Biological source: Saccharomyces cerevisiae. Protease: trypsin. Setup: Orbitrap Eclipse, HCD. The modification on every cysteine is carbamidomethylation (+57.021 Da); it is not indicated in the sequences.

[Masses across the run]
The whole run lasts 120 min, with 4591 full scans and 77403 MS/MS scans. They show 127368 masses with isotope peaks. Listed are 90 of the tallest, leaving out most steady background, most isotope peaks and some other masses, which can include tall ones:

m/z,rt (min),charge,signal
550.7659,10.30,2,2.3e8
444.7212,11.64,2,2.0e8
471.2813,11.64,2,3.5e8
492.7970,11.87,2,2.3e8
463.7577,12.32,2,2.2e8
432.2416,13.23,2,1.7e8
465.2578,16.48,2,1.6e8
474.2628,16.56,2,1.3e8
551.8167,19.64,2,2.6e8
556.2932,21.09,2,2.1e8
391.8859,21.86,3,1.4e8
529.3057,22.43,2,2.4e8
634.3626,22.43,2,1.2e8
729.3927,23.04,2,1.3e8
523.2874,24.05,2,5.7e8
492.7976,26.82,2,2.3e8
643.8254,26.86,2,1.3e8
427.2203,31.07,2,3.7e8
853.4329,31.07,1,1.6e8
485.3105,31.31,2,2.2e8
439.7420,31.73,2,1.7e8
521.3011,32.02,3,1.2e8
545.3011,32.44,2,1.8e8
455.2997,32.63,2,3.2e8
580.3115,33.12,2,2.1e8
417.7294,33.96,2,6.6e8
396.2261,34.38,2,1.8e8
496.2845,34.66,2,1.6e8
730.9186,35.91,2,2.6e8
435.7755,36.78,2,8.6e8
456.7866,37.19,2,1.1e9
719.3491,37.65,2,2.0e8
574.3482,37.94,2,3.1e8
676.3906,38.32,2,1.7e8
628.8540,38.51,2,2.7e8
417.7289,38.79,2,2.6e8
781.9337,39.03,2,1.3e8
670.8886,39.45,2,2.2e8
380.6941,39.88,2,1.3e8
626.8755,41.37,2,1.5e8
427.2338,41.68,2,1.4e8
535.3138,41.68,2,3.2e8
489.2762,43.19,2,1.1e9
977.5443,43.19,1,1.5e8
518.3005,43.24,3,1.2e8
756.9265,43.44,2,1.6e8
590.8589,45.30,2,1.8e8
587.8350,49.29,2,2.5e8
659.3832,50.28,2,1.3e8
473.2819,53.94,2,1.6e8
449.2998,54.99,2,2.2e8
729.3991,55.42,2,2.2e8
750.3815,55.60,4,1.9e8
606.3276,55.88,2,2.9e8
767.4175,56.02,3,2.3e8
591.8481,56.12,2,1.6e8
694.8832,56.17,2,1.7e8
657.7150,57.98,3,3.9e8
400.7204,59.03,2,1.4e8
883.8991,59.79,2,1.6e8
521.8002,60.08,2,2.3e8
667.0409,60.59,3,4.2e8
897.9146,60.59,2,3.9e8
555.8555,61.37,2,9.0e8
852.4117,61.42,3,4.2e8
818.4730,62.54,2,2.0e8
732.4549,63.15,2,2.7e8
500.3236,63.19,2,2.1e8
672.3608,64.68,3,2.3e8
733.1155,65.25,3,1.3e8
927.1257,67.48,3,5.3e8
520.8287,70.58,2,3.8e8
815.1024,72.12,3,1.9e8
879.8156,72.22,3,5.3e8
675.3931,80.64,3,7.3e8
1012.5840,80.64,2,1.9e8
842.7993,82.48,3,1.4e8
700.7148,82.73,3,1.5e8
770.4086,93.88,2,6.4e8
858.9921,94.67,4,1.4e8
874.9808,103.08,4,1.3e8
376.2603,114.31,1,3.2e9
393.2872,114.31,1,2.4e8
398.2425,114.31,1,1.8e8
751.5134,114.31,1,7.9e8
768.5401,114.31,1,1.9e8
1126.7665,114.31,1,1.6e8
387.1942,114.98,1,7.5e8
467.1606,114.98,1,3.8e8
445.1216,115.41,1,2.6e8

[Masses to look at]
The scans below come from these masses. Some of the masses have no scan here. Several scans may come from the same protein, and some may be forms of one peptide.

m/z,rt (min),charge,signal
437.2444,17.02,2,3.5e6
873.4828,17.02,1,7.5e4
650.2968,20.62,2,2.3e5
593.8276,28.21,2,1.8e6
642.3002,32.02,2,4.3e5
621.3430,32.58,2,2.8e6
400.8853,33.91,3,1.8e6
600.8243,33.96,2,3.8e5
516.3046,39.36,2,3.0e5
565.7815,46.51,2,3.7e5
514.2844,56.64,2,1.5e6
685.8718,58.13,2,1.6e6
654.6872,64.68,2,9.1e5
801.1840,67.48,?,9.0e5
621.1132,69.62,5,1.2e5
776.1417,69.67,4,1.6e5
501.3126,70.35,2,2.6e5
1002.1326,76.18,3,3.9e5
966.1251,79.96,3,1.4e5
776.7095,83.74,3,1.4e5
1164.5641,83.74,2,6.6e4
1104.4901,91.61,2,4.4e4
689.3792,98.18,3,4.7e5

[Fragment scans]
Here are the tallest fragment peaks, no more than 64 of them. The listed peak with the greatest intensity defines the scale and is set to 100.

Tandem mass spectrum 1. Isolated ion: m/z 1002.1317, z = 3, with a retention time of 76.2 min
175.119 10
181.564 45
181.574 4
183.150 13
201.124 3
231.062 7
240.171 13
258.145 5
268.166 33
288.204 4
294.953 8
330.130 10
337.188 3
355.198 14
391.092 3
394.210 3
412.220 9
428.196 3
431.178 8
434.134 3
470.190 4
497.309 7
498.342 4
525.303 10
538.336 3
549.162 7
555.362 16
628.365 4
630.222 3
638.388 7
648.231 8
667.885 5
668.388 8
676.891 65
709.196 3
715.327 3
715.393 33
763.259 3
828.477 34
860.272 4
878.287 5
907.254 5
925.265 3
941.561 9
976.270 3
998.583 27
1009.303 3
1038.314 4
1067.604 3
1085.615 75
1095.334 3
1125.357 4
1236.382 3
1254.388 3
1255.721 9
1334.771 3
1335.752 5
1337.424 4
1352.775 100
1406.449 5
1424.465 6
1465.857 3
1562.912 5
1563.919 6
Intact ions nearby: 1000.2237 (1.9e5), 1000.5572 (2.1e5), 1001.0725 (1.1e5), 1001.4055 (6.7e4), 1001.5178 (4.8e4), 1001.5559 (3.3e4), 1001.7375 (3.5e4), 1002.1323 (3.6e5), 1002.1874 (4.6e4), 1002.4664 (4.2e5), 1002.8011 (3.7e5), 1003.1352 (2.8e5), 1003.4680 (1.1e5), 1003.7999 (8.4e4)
Ion assignments: y1 +R = 175.119, y2 +L = 288.204, y4 +PI = 498.342, y5 +G = 555.362, y6 +C = 715.393, y7 +I = 828.477, y8 +I = 941.561, y9 +G = 998.583, y10 +S = 1085.615, y11 +K[Acetyl] = 1255.721, y11²⁺ = 628.365, y12 +P = 1352.775, y12²⁺ = 676.891, y13 +I = 1465.857, y14 +P = 1562.912, b2 +DD = 231.062, b3 +V = 330.130, b4 +T = 431.178, b6 +GC = 648.231, b7 +D = 763.259, b8 +D = 878.287, b9 +C = 1038.314, b10 +S = 1125.357, b11 +E = 1254.388, y5-NH3 = 538.336, y10-H2O = 1067.604, y12-H2O = 1334.771, y12-NH3 = 1335.752, y12-H2O²⁺ = 667.885, b5-H2O = 470.190, b6-H2O = 630.222, b8-H2O = 860.272, b11-H2O = 1236.382, b12-H2O = 1337.424, b13-H2O = 1424.465, internal VT = 201.124, internal PK[Acetyl]-CO = 240.171, internal K[Acetyl]S = 258.145, internal PK[Acetyl] = 268.166, internal PK[Acetyl]S-H2O = 337.188, internal PK[Acetyl]S = 355.198, internal CDD = 391.092, internal PK[Acetyl]SG = 412.220, internal ICGP = 428.196, internal TGCD = 434.134, internal PK[Acetyl]SGI = 525.303, internal PK[Acetyl]SGII = 638.388, y14 13C = 1563.919
Likeliest peptide: DDVTGCDDCSETSPIPK[Acetyl]SGIICGPILR
ID confidence: 0.99

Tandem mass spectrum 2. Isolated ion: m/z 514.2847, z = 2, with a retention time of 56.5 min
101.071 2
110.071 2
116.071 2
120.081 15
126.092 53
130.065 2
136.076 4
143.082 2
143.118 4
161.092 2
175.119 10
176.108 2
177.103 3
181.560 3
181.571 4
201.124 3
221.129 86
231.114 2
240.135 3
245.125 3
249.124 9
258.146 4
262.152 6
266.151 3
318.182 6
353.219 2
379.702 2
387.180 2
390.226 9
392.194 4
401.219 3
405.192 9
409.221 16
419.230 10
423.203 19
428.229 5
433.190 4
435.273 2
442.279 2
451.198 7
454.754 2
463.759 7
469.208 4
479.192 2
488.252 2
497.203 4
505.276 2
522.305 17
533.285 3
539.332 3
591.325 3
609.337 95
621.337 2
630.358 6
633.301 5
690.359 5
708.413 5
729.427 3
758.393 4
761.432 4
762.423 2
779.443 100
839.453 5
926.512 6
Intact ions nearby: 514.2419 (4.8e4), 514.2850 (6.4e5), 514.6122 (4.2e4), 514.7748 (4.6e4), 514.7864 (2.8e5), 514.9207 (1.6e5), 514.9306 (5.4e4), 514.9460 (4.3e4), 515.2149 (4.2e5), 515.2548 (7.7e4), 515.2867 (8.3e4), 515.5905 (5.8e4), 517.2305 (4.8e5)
Ion assignments: y1 +R = 175.119, y2 +S = 262.152, y3 +F = 409.221, y4 +I = 522.305, y5 +S = 609.337, y6 +K[Acetyl] = 779.443, y6²⁺ = 390.226, y7 +F = 926.512, y7²⁺ = 463.759, b2 +TF = 249.124, b3 +K[Acetyl] = 419.230, y2-NH3 = 245.125, y3-NH3 = 392.194, y5-H2O = 591.325, y6-H2O = 761.432, y6-NH3 = 762.423, y7-H2O²⁺ = 454.754, b2-H2O = 231.114, b3-H2O = 401.219, b4-H2O = 488.252, a2 = 221.129, precursor-H2O²⁺ = 505.276, internal SI = 201.124, internal K[Acetyl]S-H2O = 240.135, internal K[Acetyl]S = 258.146, internal FK[Acetyl] = 318.182, imm. F = 120.081, imm. K(ac)-NH3 = 126.092, imm. K(ac) = 143.118
Likeliest peptide: TFK[Acetyl]SIFSR
ID confidence: 0.99

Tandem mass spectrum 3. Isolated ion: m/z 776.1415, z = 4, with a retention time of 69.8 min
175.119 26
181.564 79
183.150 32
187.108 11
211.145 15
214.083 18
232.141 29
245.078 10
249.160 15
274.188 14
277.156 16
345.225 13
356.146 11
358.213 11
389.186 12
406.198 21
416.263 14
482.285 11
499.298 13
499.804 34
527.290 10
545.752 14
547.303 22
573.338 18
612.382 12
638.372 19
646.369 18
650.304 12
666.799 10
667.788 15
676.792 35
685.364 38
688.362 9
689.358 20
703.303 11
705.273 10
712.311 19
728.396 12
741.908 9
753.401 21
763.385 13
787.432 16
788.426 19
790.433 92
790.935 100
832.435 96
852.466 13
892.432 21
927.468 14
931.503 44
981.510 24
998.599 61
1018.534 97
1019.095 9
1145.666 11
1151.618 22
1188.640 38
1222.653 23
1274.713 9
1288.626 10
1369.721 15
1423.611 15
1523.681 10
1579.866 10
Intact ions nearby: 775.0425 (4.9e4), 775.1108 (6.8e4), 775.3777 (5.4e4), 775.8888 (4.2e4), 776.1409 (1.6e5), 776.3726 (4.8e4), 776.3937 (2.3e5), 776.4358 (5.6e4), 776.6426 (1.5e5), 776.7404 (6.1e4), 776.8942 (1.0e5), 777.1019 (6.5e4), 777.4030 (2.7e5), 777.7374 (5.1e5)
Ion assignments: y1 +R = 175.119, y2 +K[Acetyl] = 345.225, y3 +H = 482.285, y5 +GV = 638.372, y6 +D = 753.401, y7 +V = 852.466, y8 +E = 981.510, y9 +K[Acetyl] = 1151.618, y10 +A = 1222.653, y11 +F = 1369.721, y11²⁺ = 685.364, y12²⁺ +I = 741.908, y13 +P = 1579.866, y13²⁺ = 790.433, y13³⁺ = 527.290, b5 = 650.304, b6 +L = 763.385, b7 +E = 892.432, b11²⁺ = 676.792, b12 +A = 1423.611, b12²⁺ = 712.311, b9-H2O²⁺ = 545.752, b11-H2O²⁺ = 667.788, b12-H2O²⁺ = 703.303, internal PIF = 358.213, internal PIFAK[Acetyl]E = 728.396, y13²⁺ 13C = 790.935
Likeliest peptide: LHHFDLETDEDAVPIFAK[Acetyl]EVDGVHK[Acetyl]R
ID confidence: 0.90

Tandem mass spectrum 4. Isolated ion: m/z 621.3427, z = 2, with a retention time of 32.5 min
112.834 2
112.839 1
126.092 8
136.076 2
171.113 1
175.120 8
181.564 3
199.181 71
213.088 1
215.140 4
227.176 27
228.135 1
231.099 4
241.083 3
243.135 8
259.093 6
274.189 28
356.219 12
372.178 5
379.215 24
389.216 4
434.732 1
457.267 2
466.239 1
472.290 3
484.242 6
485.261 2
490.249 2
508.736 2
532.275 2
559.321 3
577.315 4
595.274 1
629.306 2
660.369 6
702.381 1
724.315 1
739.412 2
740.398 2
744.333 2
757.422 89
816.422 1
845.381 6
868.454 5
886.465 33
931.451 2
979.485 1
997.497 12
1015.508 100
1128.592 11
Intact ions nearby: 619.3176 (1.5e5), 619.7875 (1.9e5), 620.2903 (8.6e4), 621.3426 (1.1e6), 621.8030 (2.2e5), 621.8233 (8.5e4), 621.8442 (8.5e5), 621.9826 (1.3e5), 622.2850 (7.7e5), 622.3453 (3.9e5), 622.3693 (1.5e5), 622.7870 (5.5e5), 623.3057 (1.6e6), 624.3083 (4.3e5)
Ion assignments: y1 +R = 175.120, y2 +V = 274.189, y3 +D = 389.216, y4 +K[Acetyl] = 559.321, y5 +T = 660.369, y6 +P = 757.422, y6²⁺ = 379.215, y7 +E = 886.465, y8 +E = 1015.508, y9 +I = 1128.592, b2 +II = 227.176, b3 +E = 356.219, b4 +E = 485.261, y6-H2O = 739.412, y6-NH3 = 740.398, y7-H2O = 868.454, y7-H2O²⁺ = 434.732, y8-H2O = 997.497, a2 = 199.181, a4 = 457.267, internal IE-CO = 215.140, internal EE-CO = 231.099, internal EE-H2O = 241.083, internal IE = 243.135, internal EE = 259.093, internal IEE = 372.178, internal PTK[Acetyl]D = 484.242, imm. K(ac)-NH3 = 126.092
Likeliest peptide: IIEEPTK[Acetyl]DVR
ID confidence: 0.99

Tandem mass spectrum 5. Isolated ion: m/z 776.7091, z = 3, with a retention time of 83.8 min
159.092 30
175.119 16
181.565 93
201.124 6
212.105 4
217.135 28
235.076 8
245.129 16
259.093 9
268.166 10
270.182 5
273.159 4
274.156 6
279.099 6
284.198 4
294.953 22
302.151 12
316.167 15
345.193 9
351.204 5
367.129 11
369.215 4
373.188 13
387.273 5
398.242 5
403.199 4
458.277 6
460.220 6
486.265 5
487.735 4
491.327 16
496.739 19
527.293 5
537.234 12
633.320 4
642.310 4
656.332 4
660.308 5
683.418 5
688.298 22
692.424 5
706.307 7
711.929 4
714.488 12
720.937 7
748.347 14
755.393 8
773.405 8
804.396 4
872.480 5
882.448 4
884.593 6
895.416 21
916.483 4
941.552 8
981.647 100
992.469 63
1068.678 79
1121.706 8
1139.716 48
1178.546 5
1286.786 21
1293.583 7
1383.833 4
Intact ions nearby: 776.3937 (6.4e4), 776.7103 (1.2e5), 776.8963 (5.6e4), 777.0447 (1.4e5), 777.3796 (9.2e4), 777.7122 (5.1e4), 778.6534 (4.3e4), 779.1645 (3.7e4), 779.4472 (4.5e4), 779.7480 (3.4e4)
Ion assignments: y1 +R = 175.119, y5 = 633.320, y6 +D = 748.347, y7 +F = 895.416, y8 +P = 992.469, y8²⁺ = 496.739, y9 +W = 1178.546, y10 +D = 1293.583, b2 +VT = 201.124, b7 = 773.405, b8 +V = 872.480, y4-H2O = 486.265, y8-H2O²⁺ = 487.735, b6-H2O = 642.310, b7-H2O = 755.393, imm. W = 159.092
Likeliest peptide: VTDK[Acetyl]SSLVYDWPFDESIER
ID confidence: 0.98

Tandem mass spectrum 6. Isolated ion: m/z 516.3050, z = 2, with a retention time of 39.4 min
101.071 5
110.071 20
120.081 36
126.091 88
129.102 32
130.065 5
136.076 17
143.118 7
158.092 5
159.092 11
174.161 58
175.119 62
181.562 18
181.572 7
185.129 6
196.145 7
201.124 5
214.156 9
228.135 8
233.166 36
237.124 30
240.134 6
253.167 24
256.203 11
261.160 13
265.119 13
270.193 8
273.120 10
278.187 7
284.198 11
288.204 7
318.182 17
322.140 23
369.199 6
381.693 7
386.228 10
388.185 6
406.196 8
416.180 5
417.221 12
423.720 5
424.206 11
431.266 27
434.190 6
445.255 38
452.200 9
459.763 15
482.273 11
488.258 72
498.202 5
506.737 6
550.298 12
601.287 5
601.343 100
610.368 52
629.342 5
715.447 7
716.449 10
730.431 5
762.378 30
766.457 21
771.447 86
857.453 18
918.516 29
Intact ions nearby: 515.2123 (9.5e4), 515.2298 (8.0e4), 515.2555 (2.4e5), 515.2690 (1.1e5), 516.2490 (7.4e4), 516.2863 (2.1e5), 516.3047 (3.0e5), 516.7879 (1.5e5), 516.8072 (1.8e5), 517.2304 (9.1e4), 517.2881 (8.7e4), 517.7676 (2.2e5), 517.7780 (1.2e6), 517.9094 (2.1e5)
Ion assignments: y1 +R = 175.119, y3 +QN = 417.221, y4 +A = 488.258, y5 +L = 601.343, y6 +K[Acetyl] = 771.447, y6²⁺ = 386.228, y7 +F = 918.516, y7²⁺ = 459.763, b2 +IF = 261.160, b3 +K[Acetyl] = 431.266, y1-NH3 = 158.092, a2 = 233.166, imm. Q = 101.071, imm. F = 120.081, imm. K(ac)-NH3 = 126.091, imm. K(ac) = 143.118
Likeliest peptide: IFK[Acetyl]LAQNR
ID confidence: 0.99
Likely co-fragmented peptide: LRPDFLDR [z=2] - b2 = 270.193, b4 = 482.273, y4 = 550.298, b5 = 629.342, y6 = 762.378, b7 = 857.453

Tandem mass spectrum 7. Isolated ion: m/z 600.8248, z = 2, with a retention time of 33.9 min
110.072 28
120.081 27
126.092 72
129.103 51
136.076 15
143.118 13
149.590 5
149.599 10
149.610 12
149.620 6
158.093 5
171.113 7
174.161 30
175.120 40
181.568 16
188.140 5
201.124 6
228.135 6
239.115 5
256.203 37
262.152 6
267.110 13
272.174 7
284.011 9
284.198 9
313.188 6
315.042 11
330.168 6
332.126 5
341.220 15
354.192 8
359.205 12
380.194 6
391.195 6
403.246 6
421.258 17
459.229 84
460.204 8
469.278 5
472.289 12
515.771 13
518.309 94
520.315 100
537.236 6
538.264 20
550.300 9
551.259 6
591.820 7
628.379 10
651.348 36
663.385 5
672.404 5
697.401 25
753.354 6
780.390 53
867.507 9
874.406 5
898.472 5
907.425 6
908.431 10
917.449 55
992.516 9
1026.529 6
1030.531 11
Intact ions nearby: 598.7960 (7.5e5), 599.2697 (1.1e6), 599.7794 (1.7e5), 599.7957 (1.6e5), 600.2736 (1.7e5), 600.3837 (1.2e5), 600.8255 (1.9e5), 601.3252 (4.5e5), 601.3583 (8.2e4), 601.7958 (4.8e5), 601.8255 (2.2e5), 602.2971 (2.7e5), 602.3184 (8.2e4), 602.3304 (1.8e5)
Ion assignments: y1 +R = 175.120, y3 +SE = 391.195, y4 +F = 538.264, y5 +I = 651.348, y6 +E = 780.390, y7 +H = 917.449, y7²⁺ = 459.229, y8 +L = 1030.531, y8²⁺ = 515.771, b2 +K[Acetyl]L = 284.198, b3 +H = 421.258, b4 +E = 550.300, b5 +I = 663.385, b8 +FSE = 1026.529, y1-NH3 = 158.093, b3-H2O = 403.246, a1 = 143.118, a2 = 256.203, precursor-H2O²⁺ = 591.820, internal HE-CO = 239.115, internal HE = 267.110, internal LHE = 380.194, imm. H = 110.072, imm. F = 120.081, imm. K(ac)-NH3 = 126.092
Likeliest peptide: K[Acetyl]LHEIFSER
ID confidence: 0.98

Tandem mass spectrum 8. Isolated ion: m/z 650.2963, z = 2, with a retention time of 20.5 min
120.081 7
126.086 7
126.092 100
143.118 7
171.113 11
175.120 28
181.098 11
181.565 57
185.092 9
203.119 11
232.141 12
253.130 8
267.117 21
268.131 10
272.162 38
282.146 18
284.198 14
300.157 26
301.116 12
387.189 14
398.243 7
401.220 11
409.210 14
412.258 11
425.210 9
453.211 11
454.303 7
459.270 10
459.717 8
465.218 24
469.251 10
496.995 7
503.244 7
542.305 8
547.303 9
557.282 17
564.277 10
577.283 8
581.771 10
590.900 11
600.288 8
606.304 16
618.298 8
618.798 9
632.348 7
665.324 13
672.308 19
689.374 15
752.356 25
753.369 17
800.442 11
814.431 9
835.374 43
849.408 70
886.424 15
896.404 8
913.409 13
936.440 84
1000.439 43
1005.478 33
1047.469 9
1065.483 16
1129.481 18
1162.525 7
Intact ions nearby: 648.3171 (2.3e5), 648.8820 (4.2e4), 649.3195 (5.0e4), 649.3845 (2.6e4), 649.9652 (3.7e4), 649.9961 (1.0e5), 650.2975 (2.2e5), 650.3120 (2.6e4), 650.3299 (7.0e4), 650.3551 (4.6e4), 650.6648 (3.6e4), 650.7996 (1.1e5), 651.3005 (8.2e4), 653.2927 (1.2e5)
Ion assignments: y1 +R = 175.120, y3 +NK[Acetyl] = 459.270, y4 +M[Oxidation] = 606.304, y5 +F = 753.369, y6 +C = 913.409, y7 +S = 1000.439, y8 +E = 1129.481, b2 +K[Acetyl]E = 300.157, b3 +S = 387.189, y4-CH4SO = 542.305, y5-CH4SO = 689.374, y6-CH4SO = 849.408, y7-CH4SO = 936.440, y8-CH4SO = 1065.483, b2-H2O = 282.146, a1 = 143.118, a2 = 272.162, precursor-CH4SO²⁺ = 618.298, imm. F = 120.081, imm. K(ac)-NH3 = 126.092, precursor-CH4SO²⁺ 13C = 618.798
Likeliest peptide: K[Acetyl]ESCFM[Oxidation]NK[Acetyl]R
ID confidence: 0.90

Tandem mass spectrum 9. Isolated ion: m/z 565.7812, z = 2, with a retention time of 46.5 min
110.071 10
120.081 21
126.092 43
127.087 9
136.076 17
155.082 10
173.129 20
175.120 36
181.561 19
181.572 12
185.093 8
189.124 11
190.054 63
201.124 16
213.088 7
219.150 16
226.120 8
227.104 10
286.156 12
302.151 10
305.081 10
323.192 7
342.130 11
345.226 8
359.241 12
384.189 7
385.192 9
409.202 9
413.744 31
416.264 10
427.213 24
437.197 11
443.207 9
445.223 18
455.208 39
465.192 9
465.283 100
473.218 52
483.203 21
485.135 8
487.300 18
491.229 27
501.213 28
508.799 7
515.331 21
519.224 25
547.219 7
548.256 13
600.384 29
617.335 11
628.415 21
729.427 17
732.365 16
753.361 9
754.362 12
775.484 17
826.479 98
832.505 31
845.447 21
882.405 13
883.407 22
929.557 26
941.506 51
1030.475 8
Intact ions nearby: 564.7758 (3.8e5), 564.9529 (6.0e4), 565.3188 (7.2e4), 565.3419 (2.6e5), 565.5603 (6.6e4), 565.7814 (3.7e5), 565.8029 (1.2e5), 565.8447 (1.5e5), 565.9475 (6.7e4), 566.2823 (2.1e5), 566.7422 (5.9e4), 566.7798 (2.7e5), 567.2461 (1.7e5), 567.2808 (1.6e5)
Ion assignments: y1 +R = 175.120, y3 +AI = 359.241, y4 +Q = 487.300, y5 +L = 600.384, y6 +E = 729.427, y7 +P = 826.479, y7²⁺ = 413.744, y8 +D = 941.506, b1 +[Acetyl]-M[Oxidation] = 190.054, b2 +D = 305.081, internal DPE = 342.130
Likeliest peptide: [Acetyl]-M[Oxidation]DPELQAIR
ID confidence: 0.99

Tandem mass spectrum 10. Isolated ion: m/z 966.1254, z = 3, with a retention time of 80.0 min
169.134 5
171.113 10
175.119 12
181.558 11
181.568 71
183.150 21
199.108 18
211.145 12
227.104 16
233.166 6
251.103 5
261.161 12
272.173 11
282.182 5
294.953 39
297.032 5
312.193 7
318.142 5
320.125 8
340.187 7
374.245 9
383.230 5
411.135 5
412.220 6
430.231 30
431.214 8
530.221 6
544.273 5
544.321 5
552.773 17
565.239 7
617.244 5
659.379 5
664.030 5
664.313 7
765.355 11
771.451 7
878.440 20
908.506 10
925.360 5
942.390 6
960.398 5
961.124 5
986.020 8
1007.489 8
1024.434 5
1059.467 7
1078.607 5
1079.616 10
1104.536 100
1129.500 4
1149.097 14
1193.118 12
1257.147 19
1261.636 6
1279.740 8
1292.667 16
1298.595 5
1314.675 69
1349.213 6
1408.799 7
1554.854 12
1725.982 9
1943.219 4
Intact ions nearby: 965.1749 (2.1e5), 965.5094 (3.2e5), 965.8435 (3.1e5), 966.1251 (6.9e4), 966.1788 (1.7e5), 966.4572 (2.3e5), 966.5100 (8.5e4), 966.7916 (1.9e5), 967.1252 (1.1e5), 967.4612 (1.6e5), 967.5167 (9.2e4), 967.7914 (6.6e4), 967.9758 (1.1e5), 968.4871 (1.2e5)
Ion assignments: y1 +R = 175.119, y4 +TCE = 565.239, y5 +V = 664.313, y6 +T = 765.355, y7 +L = 878.440, y8 +E = 1007.489, y9 +P = 1104.536, y9²⁺ = 552.773, y11 +PI = 1314.675, b5 = 530.221, b9 = 960.398, b10 +V = 1059.467, y7-NH3²⁺ = 431.214, b9-H2O = 942.390, internal IPE = 340.187, internal SYC = 411.135
Likeliest peptide: DANQTNSQTVSYCLPIPELTVTCER
ID confidence: 0.90

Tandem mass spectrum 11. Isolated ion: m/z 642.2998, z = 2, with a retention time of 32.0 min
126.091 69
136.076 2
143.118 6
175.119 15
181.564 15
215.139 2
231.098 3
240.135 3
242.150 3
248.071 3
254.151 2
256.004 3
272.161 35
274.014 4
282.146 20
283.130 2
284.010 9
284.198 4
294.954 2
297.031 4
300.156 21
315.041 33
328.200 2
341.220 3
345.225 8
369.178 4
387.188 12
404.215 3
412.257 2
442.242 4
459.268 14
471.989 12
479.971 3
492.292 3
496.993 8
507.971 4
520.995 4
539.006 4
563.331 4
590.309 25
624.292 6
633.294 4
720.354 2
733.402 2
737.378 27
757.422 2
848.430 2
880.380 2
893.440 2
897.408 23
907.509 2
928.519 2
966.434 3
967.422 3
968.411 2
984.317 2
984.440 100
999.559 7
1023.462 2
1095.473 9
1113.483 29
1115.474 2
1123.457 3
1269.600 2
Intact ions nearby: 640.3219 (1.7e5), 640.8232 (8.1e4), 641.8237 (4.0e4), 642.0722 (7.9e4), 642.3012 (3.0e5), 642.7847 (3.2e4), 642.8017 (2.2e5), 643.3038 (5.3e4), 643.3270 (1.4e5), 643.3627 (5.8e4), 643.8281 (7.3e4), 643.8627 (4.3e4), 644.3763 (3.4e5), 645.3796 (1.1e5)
Compared with scan 8, the neutral mass is about 15.99 Da lighter. Recurring here: scan 8's b2, b3, y1 and y3. Moved by the same mass: that scan's y4 to 590.309, y5 to 737.378, y6 to 897.408, y7 to 984.440, y8 to 1113.483.
Ion assignments: y1 +R = 175.119, y2 +K[Acetyl] = 345.225, y3 +N = 459.268, y4 +M = 590.309, y5 +F = 737.378, y6 +C = 897.408, y7 +S = 984.440, y8 +E = 1113.483, b2 +K[Acetyl]E = 300.156, b3 +S = 387.188, y2-NH3 = 328.200, y3-NH3 = 442.242, y5-NH3 = 720.354, y6-NH3 = 880.380, y7-H2O = 966.434, y7-NH3 = 967.422, y8-H2O = 1095.473, b2-H2O = 282.146, b2-NH3 = 283.130, b3-H2O = 369.178, a1 = 143.118, a2 = 272.161, precursor-H2O²⁺ = 633.294, internal SC = 248.071, imm. K(ac)-NH3 = 126.091
Likeliest peptide: K[Acetyl]ESCFMNK[Acetyl]R
ID confidence: 0.90

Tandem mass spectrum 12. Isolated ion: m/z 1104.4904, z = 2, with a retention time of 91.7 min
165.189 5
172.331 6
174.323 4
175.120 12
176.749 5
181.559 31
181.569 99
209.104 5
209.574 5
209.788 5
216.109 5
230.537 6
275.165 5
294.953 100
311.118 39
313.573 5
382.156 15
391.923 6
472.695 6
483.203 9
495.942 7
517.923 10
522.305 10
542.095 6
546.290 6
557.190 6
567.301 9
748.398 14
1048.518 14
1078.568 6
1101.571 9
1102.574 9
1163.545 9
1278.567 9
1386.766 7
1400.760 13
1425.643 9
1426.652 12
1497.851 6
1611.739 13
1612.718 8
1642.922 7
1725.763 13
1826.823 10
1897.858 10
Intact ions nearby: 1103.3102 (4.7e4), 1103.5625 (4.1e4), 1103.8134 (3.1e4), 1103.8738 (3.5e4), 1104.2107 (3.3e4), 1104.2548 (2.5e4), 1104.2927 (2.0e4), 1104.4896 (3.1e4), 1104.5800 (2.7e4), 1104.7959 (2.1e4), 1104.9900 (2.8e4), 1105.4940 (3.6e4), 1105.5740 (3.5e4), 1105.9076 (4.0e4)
Ion assignments: y1 +R = 175.120, y4 +ALY = 522.305, y6 +PE = 748.398, y8 +WN = 1048.518, y9 +D = 1163.545, y10 +D = 1278.567, y11 +F = 1425.643, y12 +W = 1611.739, y13 +N = 1725.763, y14 +T = 1826.823, y15 +A = 1897.858, b2 +[Acetyl]-MH = 311.118, b3 +A = 382.156, b4 +T = 483.203, y11 13C = 1426.652
Likeliest peptide: [Acetyl]-MHATNWFDDWNPEALYR
ID confidence: 0.99

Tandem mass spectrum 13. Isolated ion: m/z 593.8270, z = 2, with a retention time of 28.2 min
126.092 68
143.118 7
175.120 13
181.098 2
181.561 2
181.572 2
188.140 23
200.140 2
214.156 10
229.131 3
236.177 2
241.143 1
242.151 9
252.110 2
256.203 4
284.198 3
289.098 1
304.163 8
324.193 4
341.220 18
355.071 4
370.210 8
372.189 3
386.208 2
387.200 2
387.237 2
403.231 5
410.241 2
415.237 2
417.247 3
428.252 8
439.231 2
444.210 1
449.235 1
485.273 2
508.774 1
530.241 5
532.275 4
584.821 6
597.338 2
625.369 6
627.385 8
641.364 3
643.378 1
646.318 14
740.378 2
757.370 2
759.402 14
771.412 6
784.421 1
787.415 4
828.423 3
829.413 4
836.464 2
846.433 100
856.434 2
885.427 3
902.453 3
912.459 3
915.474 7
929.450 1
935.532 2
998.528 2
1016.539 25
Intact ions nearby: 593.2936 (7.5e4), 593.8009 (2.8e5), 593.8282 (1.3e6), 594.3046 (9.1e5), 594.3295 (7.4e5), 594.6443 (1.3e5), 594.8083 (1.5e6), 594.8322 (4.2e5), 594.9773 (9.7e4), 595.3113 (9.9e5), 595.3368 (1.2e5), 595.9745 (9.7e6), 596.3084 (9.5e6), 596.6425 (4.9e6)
Ion assignments: y1 +R = 175.120, y2 +E = 304.163, y3 +V = 403.231, y4 +E = 532.275, y5 +N = 646.318, y6 +L = 759.402, y7 +S = 846.433, y8 +K[Acetyl] = 1016.539, y8²⁺ = 508.774, b2 +K[Acetyl]K[Acetyl] = 341.220, b3 +S = 428.252, b6 +LNE = 784.421, y3-NH3 = 386.208, y7-H2O = 828.423, y7-NH3 = 829.413, y8-H2O = 998.528, b2-NH3 = 324.193, b3-H2O = 410.241, a1 = 143.118, precursor-H2O²⁺ = 584.821, internal SLNE = 444.210, internal K[Acetyl]SLN = 485.273, imm. K(ac)-NH3 = 126.092
Likeliest peptide: K[Acetyl]K[Acetyl]SLNEVER
ID confidence: 0.90

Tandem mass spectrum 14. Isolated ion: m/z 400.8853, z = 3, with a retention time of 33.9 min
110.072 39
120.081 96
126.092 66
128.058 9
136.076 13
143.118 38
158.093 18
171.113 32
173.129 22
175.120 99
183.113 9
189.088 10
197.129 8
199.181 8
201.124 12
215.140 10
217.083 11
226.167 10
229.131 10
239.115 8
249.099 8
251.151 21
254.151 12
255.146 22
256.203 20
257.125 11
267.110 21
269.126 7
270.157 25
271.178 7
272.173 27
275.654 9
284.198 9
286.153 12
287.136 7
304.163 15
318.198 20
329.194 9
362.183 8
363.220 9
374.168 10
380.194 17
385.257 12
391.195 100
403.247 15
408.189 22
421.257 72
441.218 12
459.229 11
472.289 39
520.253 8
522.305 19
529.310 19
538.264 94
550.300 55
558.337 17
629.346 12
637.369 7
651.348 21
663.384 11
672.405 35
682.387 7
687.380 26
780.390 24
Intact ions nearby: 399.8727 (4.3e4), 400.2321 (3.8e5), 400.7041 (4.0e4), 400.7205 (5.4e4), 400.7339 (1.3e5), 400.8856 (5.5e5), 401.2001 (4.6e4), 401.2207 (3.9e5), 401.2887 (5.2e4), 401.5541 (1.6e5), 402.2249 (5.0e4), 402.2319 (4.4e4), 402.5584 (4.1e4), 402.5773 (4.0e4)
The same neutral mass as scan 7, in a different charge state and at about the same time. Recurring here: that scan's b4, b5, y1, y3, y4, y5, y6 and y7²⁺.
Ion assignments: y1 +R = 175.120, y2 +E = 304.163, y3 +S = 391.195, y4 +F = 538.264, y5 +I = 651.348, y6 +E = 780.390, y7²⁺ +H = 459.229, b2 +K[Acetyl]L = 284.198, b3 +H = 421.257, b4 +E = 550.300, b4²⁺ = 275.654, b5 +I = 663.384, y1-NH3 = 158.093, y2-H2O = 286.153, y2-NH3 = 287.136, y3-NH3 = 374.168, y4-H2O = 520.253, b3-H2O = 403.247, a1 = 143.118, a2 = 256.203, a4 = 522.305, internal SE-CO = 189.088, internal SE = 217.083, internal HE-CO = 239.115, internal HE-H2O = 249.099, internal LH = 251.151, internal HE = 267.110, internal LHE-H2O = 362.183, internal LHE = 380.194, imm. H = 110.072, imm. F = 120.081, imm. K(ac)-NH3 = 126.092
Likeliest peptide: K[Acetyl]LHEIFSER
ID confidence: 0.95

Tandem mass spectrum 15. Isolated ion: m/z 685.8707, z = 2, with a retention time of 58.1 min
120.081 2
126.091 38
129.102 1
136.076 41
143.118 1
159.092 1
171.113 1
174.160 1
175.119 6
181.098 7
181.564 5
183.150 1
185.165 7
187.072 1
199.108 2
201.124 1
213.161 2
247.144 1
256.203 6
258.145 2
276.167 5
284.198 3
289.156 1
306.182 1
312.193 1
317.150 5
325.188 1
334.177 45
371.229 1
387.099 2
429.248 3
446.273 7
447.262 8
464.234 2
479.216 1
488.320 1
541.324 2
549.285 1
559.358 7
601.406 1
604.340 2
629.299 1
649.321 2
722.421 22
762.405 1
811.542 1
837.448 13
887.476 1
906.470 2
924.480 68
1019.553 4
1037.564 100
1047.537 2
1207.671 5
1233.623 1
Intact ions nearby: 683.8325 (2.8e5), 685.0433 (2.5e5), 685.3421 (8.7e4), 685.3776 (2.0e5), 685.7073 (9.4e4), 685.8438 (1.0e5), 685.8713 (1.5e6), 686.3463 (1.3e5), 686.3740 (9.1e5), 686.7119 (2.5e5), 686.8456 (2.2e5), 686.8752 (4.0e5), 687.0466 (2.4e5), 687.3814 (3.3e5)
Ion assignments: y1 +R = 175.119, y2 +T = 276.167, y3 +K[Acetyl] = 446.273, y4 +L = 559.358, y5 +Y = 722.421, y6 +D = 837.448, y7 +S = 924.480, y8 +L = 1037.564, y9 +K[Acetyl] = 1207.671, y9²⁺ = 604.340, b2 +YK[Acetyl] = 334.177, b3 +L = 447.262, b5 +SD = 649.321, y7-H2O = 906.470, y8-H2O = 1019.553, b2-NH3 = 317.150, b3-H2O = 429.248, a2 = 306.182, internal LS = 201.124, internal K[Acetyl]L-CO = 256.203, internal K[Acetyl]L = 284.198, internal K[Acetyl]LS = 371.229, internal LSDY = 479.216, imm. K(ac)-NH3 = 126.091, imm. Y = 136.076, imm. K(ac) = 143.118
Likeliest peptide: YK[Acetyl]LSDYLK[Acetyl]TR
ID confidence: 0.90

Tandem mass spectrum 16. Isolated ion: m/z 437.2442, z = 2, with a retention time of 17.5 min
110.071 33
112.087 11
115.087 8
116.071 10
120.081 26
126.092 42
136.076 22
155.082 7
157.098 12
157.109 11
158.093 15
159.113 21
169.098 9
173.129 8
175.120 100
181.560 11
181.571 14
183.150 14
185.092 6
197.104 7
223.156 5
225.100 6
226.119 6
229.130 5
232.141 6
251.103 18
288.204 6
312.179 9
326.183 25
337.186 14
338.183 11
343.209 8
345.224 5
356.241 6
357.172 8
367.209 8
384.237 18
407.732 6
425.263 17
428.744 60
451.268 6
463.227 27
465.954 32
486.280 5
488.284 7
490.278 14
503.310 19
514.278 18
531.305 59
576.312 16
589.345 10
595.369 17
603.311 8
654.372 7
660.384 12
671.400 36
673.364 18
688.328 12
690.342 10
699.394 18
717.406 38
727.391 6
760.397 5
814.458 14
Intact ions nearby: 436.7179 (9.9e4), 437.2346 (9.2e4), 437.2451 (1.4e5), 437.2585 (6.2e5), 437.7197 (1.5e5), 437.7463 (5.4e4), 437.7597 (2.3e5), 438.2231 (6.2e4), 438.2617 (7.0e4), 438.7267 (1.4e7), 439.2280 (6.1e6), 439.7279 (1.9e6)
Ion assignments: y1 +R = 175.120, y4 +SNS = 463.227, y5 +I = 576.312, y6 +P = 673.364, y6²⁺ = 337.186, y7 +S = 760.397, y1-H2O = 157.109, y1-NH3 = 158.093, a2 = 173.129, imm. R-NH3 = 112.087
Likeliest peptide: ISPISNSR
ID confidence: 0.90
Likely co-fragmented peptide: RGAVFPAR [z=2] - y3 = 343.209, b4 = 384.237, y4 = 490.278, b5 = 531.305, y5 = 589.345, y6 = 660.384, b7 = 699.394, y7 = 717.406

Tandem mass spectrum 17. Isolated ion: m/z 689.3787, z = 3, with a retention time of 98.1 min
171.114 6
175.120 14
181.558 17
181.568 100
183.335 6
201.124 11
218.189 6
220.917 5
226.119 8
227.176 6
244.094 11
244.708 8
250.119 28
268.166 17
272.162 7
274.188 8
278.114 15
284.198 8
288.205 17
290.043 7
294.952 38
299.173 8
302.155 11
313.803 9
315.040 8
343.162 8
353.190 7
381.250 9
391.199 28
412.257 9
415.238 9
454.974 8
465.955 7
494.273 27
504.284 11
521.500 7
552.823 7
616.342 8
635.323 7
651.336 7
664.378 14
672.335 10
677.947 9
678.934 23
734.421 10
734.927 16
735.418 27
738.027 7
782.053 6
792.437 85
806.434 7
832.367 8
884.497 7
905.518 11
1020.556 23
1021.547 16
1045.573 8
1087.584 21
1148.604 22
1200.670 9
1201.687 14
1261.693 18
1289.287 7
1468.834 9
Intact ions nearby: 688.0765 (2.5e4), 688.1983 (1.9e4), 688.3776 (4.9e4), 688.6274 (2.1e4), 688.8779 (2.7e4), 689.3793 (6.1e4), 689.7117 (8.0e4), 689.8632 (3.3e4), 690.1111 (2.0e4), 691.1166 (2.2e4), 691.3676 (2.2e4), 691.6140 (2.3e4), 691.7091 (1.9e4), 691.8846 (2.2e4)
Ion assignments: y1 +R = 175.120, y2 +V = 274.188, y4 +YG = 494.273, y5 +K[Acetyl] = 664.378, y6 +A = 735.418, y7 +G = 792.437, y8 +I = 905.518, y9 +D = 1020.556, y10 +Q = 1148.604, y11 +L = 1261.693, b2 +NY = 278.114, b3 +L = 391.199, b4 +I = 504.284, b5 +M = 635.323, a2 = 250.119, internal GAK[Acetyl] = 299.173, internal K[Acetyl]LQ = 412.257, internal IMK[Acetyl] = 415.238
Likeliest peptide: NYLIMK[Acetyl]LQDIGAK[Acetyl]YGVR
ID confidence: 0.90

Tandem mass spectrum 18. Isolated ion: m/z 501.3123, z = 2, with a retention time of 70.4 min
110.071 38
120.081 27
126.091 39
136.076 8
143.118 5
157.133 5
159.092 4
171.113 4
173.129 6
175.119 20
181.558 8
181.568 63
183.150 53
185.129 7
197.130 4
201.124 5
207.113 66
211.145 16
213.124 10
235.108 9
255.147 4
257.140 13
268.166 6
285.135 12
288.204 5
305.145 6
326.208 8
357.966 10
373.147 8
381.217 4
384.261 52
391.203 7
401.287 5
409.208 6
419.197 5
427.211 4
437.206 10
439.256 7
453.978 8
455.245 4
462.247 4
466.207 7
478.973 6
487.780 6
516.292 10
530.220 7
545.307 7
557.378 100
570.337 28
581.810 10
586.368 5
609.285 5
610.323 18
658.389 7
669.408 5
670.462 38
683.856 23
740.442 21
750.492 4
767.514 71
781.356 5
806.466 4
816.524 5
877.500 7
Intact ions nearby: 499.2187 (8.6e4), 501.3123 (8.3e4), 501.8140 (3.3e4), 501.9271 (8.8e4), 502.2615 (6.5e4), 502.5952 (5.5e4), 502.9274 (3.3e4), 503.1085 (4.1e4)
Ion assignments: y1 +R = 175.119, y2 +I = 288.204, y3 +I = 401.287, y5 +GV = 557.378, y6 +I = 670.462, y7 +P = 767.514, y7²⁺ = 384.261, b2 +SF = 235.108, y7-NH3 = 750.492, a2 = 207.113, internal IG-CO = 143.118, internal IG = 171.113, internal PI-CO = 183.150, internal PI = 211.145, internal PIG = 268.166, imm. F = 120.081
Likeliest peptide: SFPIGVIIR
ID confidence: 0.99

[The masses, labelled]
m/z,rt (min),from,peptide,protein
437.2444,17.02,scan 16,ISPISNSR,HAA1
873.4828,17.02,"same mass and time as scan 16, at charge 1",ISPISNSR,HAA1
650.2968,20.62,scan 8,K[Acetyl]ESCFM[Oxidation]NK[Acetyl]R,YGR266W
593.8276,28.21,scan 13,K[Acetyl]K[Acetyl]SLNEVER,SRP102
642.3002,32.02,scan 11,K[Acetyl]ESCFMNK[Acetyl]R,YGR266W
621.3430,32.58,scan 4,IIEEPTK[Acetyl]DVR,YGR266W
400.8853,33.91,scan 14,K[Acetyl]LHEIFSER,YGR266W
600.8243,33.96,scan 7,K[Acetyl]LHEIFSER,YGR266W
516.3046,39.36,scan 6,IFK[Acetyl]LAQNR,ESL2
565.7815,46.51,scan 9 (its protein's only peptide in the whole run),[Acetyl]-M[Oxidation]DPELQAIR,YMR074C (rests on one peptide)
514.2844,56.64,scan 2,TFK[Acetyl]SIFSR,DFG5
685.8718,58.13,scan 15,YK[Acetyl]LSDYLK[Acetyl]TR,SRP102
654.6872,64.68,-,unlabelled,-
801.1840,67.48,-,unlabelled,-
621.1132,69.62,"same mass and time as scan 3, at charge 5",LHHFDLETDEDAVPIFAK[Acetyl]EVDGVHK[Acetyl]R,YGR266W
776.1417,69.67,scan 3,LHHFDLETDEDAVPIFAK[Acetyl]EVDGVHK[Acetyl]R,YGR266W
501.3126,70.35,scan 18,SFPIGVIIR,ESL2
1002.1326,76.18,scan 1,DDVTGCDDCSETSPIPK[Acetyl]SGIICGPILR,YGR266W
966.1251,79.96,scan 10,DANQTNSQTVSYCLPIPELTVTCER,YGR266W
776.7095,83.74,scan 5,VTDK[Acetyl]SSLVYDWPFDESIER,HAA1
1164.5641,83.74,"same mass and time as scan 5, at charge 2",VTDK[Acetyl]SSLVYDWPFDESIER,HAA1
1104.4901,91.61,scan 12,[Acetyl]-MHATNWFDDWNPEALYR,YGR266W
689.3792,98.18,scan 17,NYLIMK[Acetyl]LQDIGAK[Acetyl]YGVR,YGR266W

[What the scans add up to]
- Scans 1, 3, 4, 7, 8, 10, 11, 12, 14 and 17: 8 peptides of Uncharacterized protein YGR266W (YGR266W, P53326). These scans cover residues 1-44, 373-381, 471-487, 525-534, 563-597 and 665-689 of its 701 residues.
- Scans 5 and 16: 2 peptides of Transcriptional activator HAA1 (HAA1, Q12753). These scans cover residues 270-277 and 299-317 of its 694 residues.
- Scans 6 and 18: 2 peptides of EST/SMG-like protein 2 (ESL2, P36168). These scans cover residues 874-882 and 1041-1048 of its 1195 residues.
- Scans 13 and 15: 2 peptides of Signal recognition particle receptor subunit beta (SRP102, P36057). These scans cover residues 96-105 and 183-191 of its 244 residues.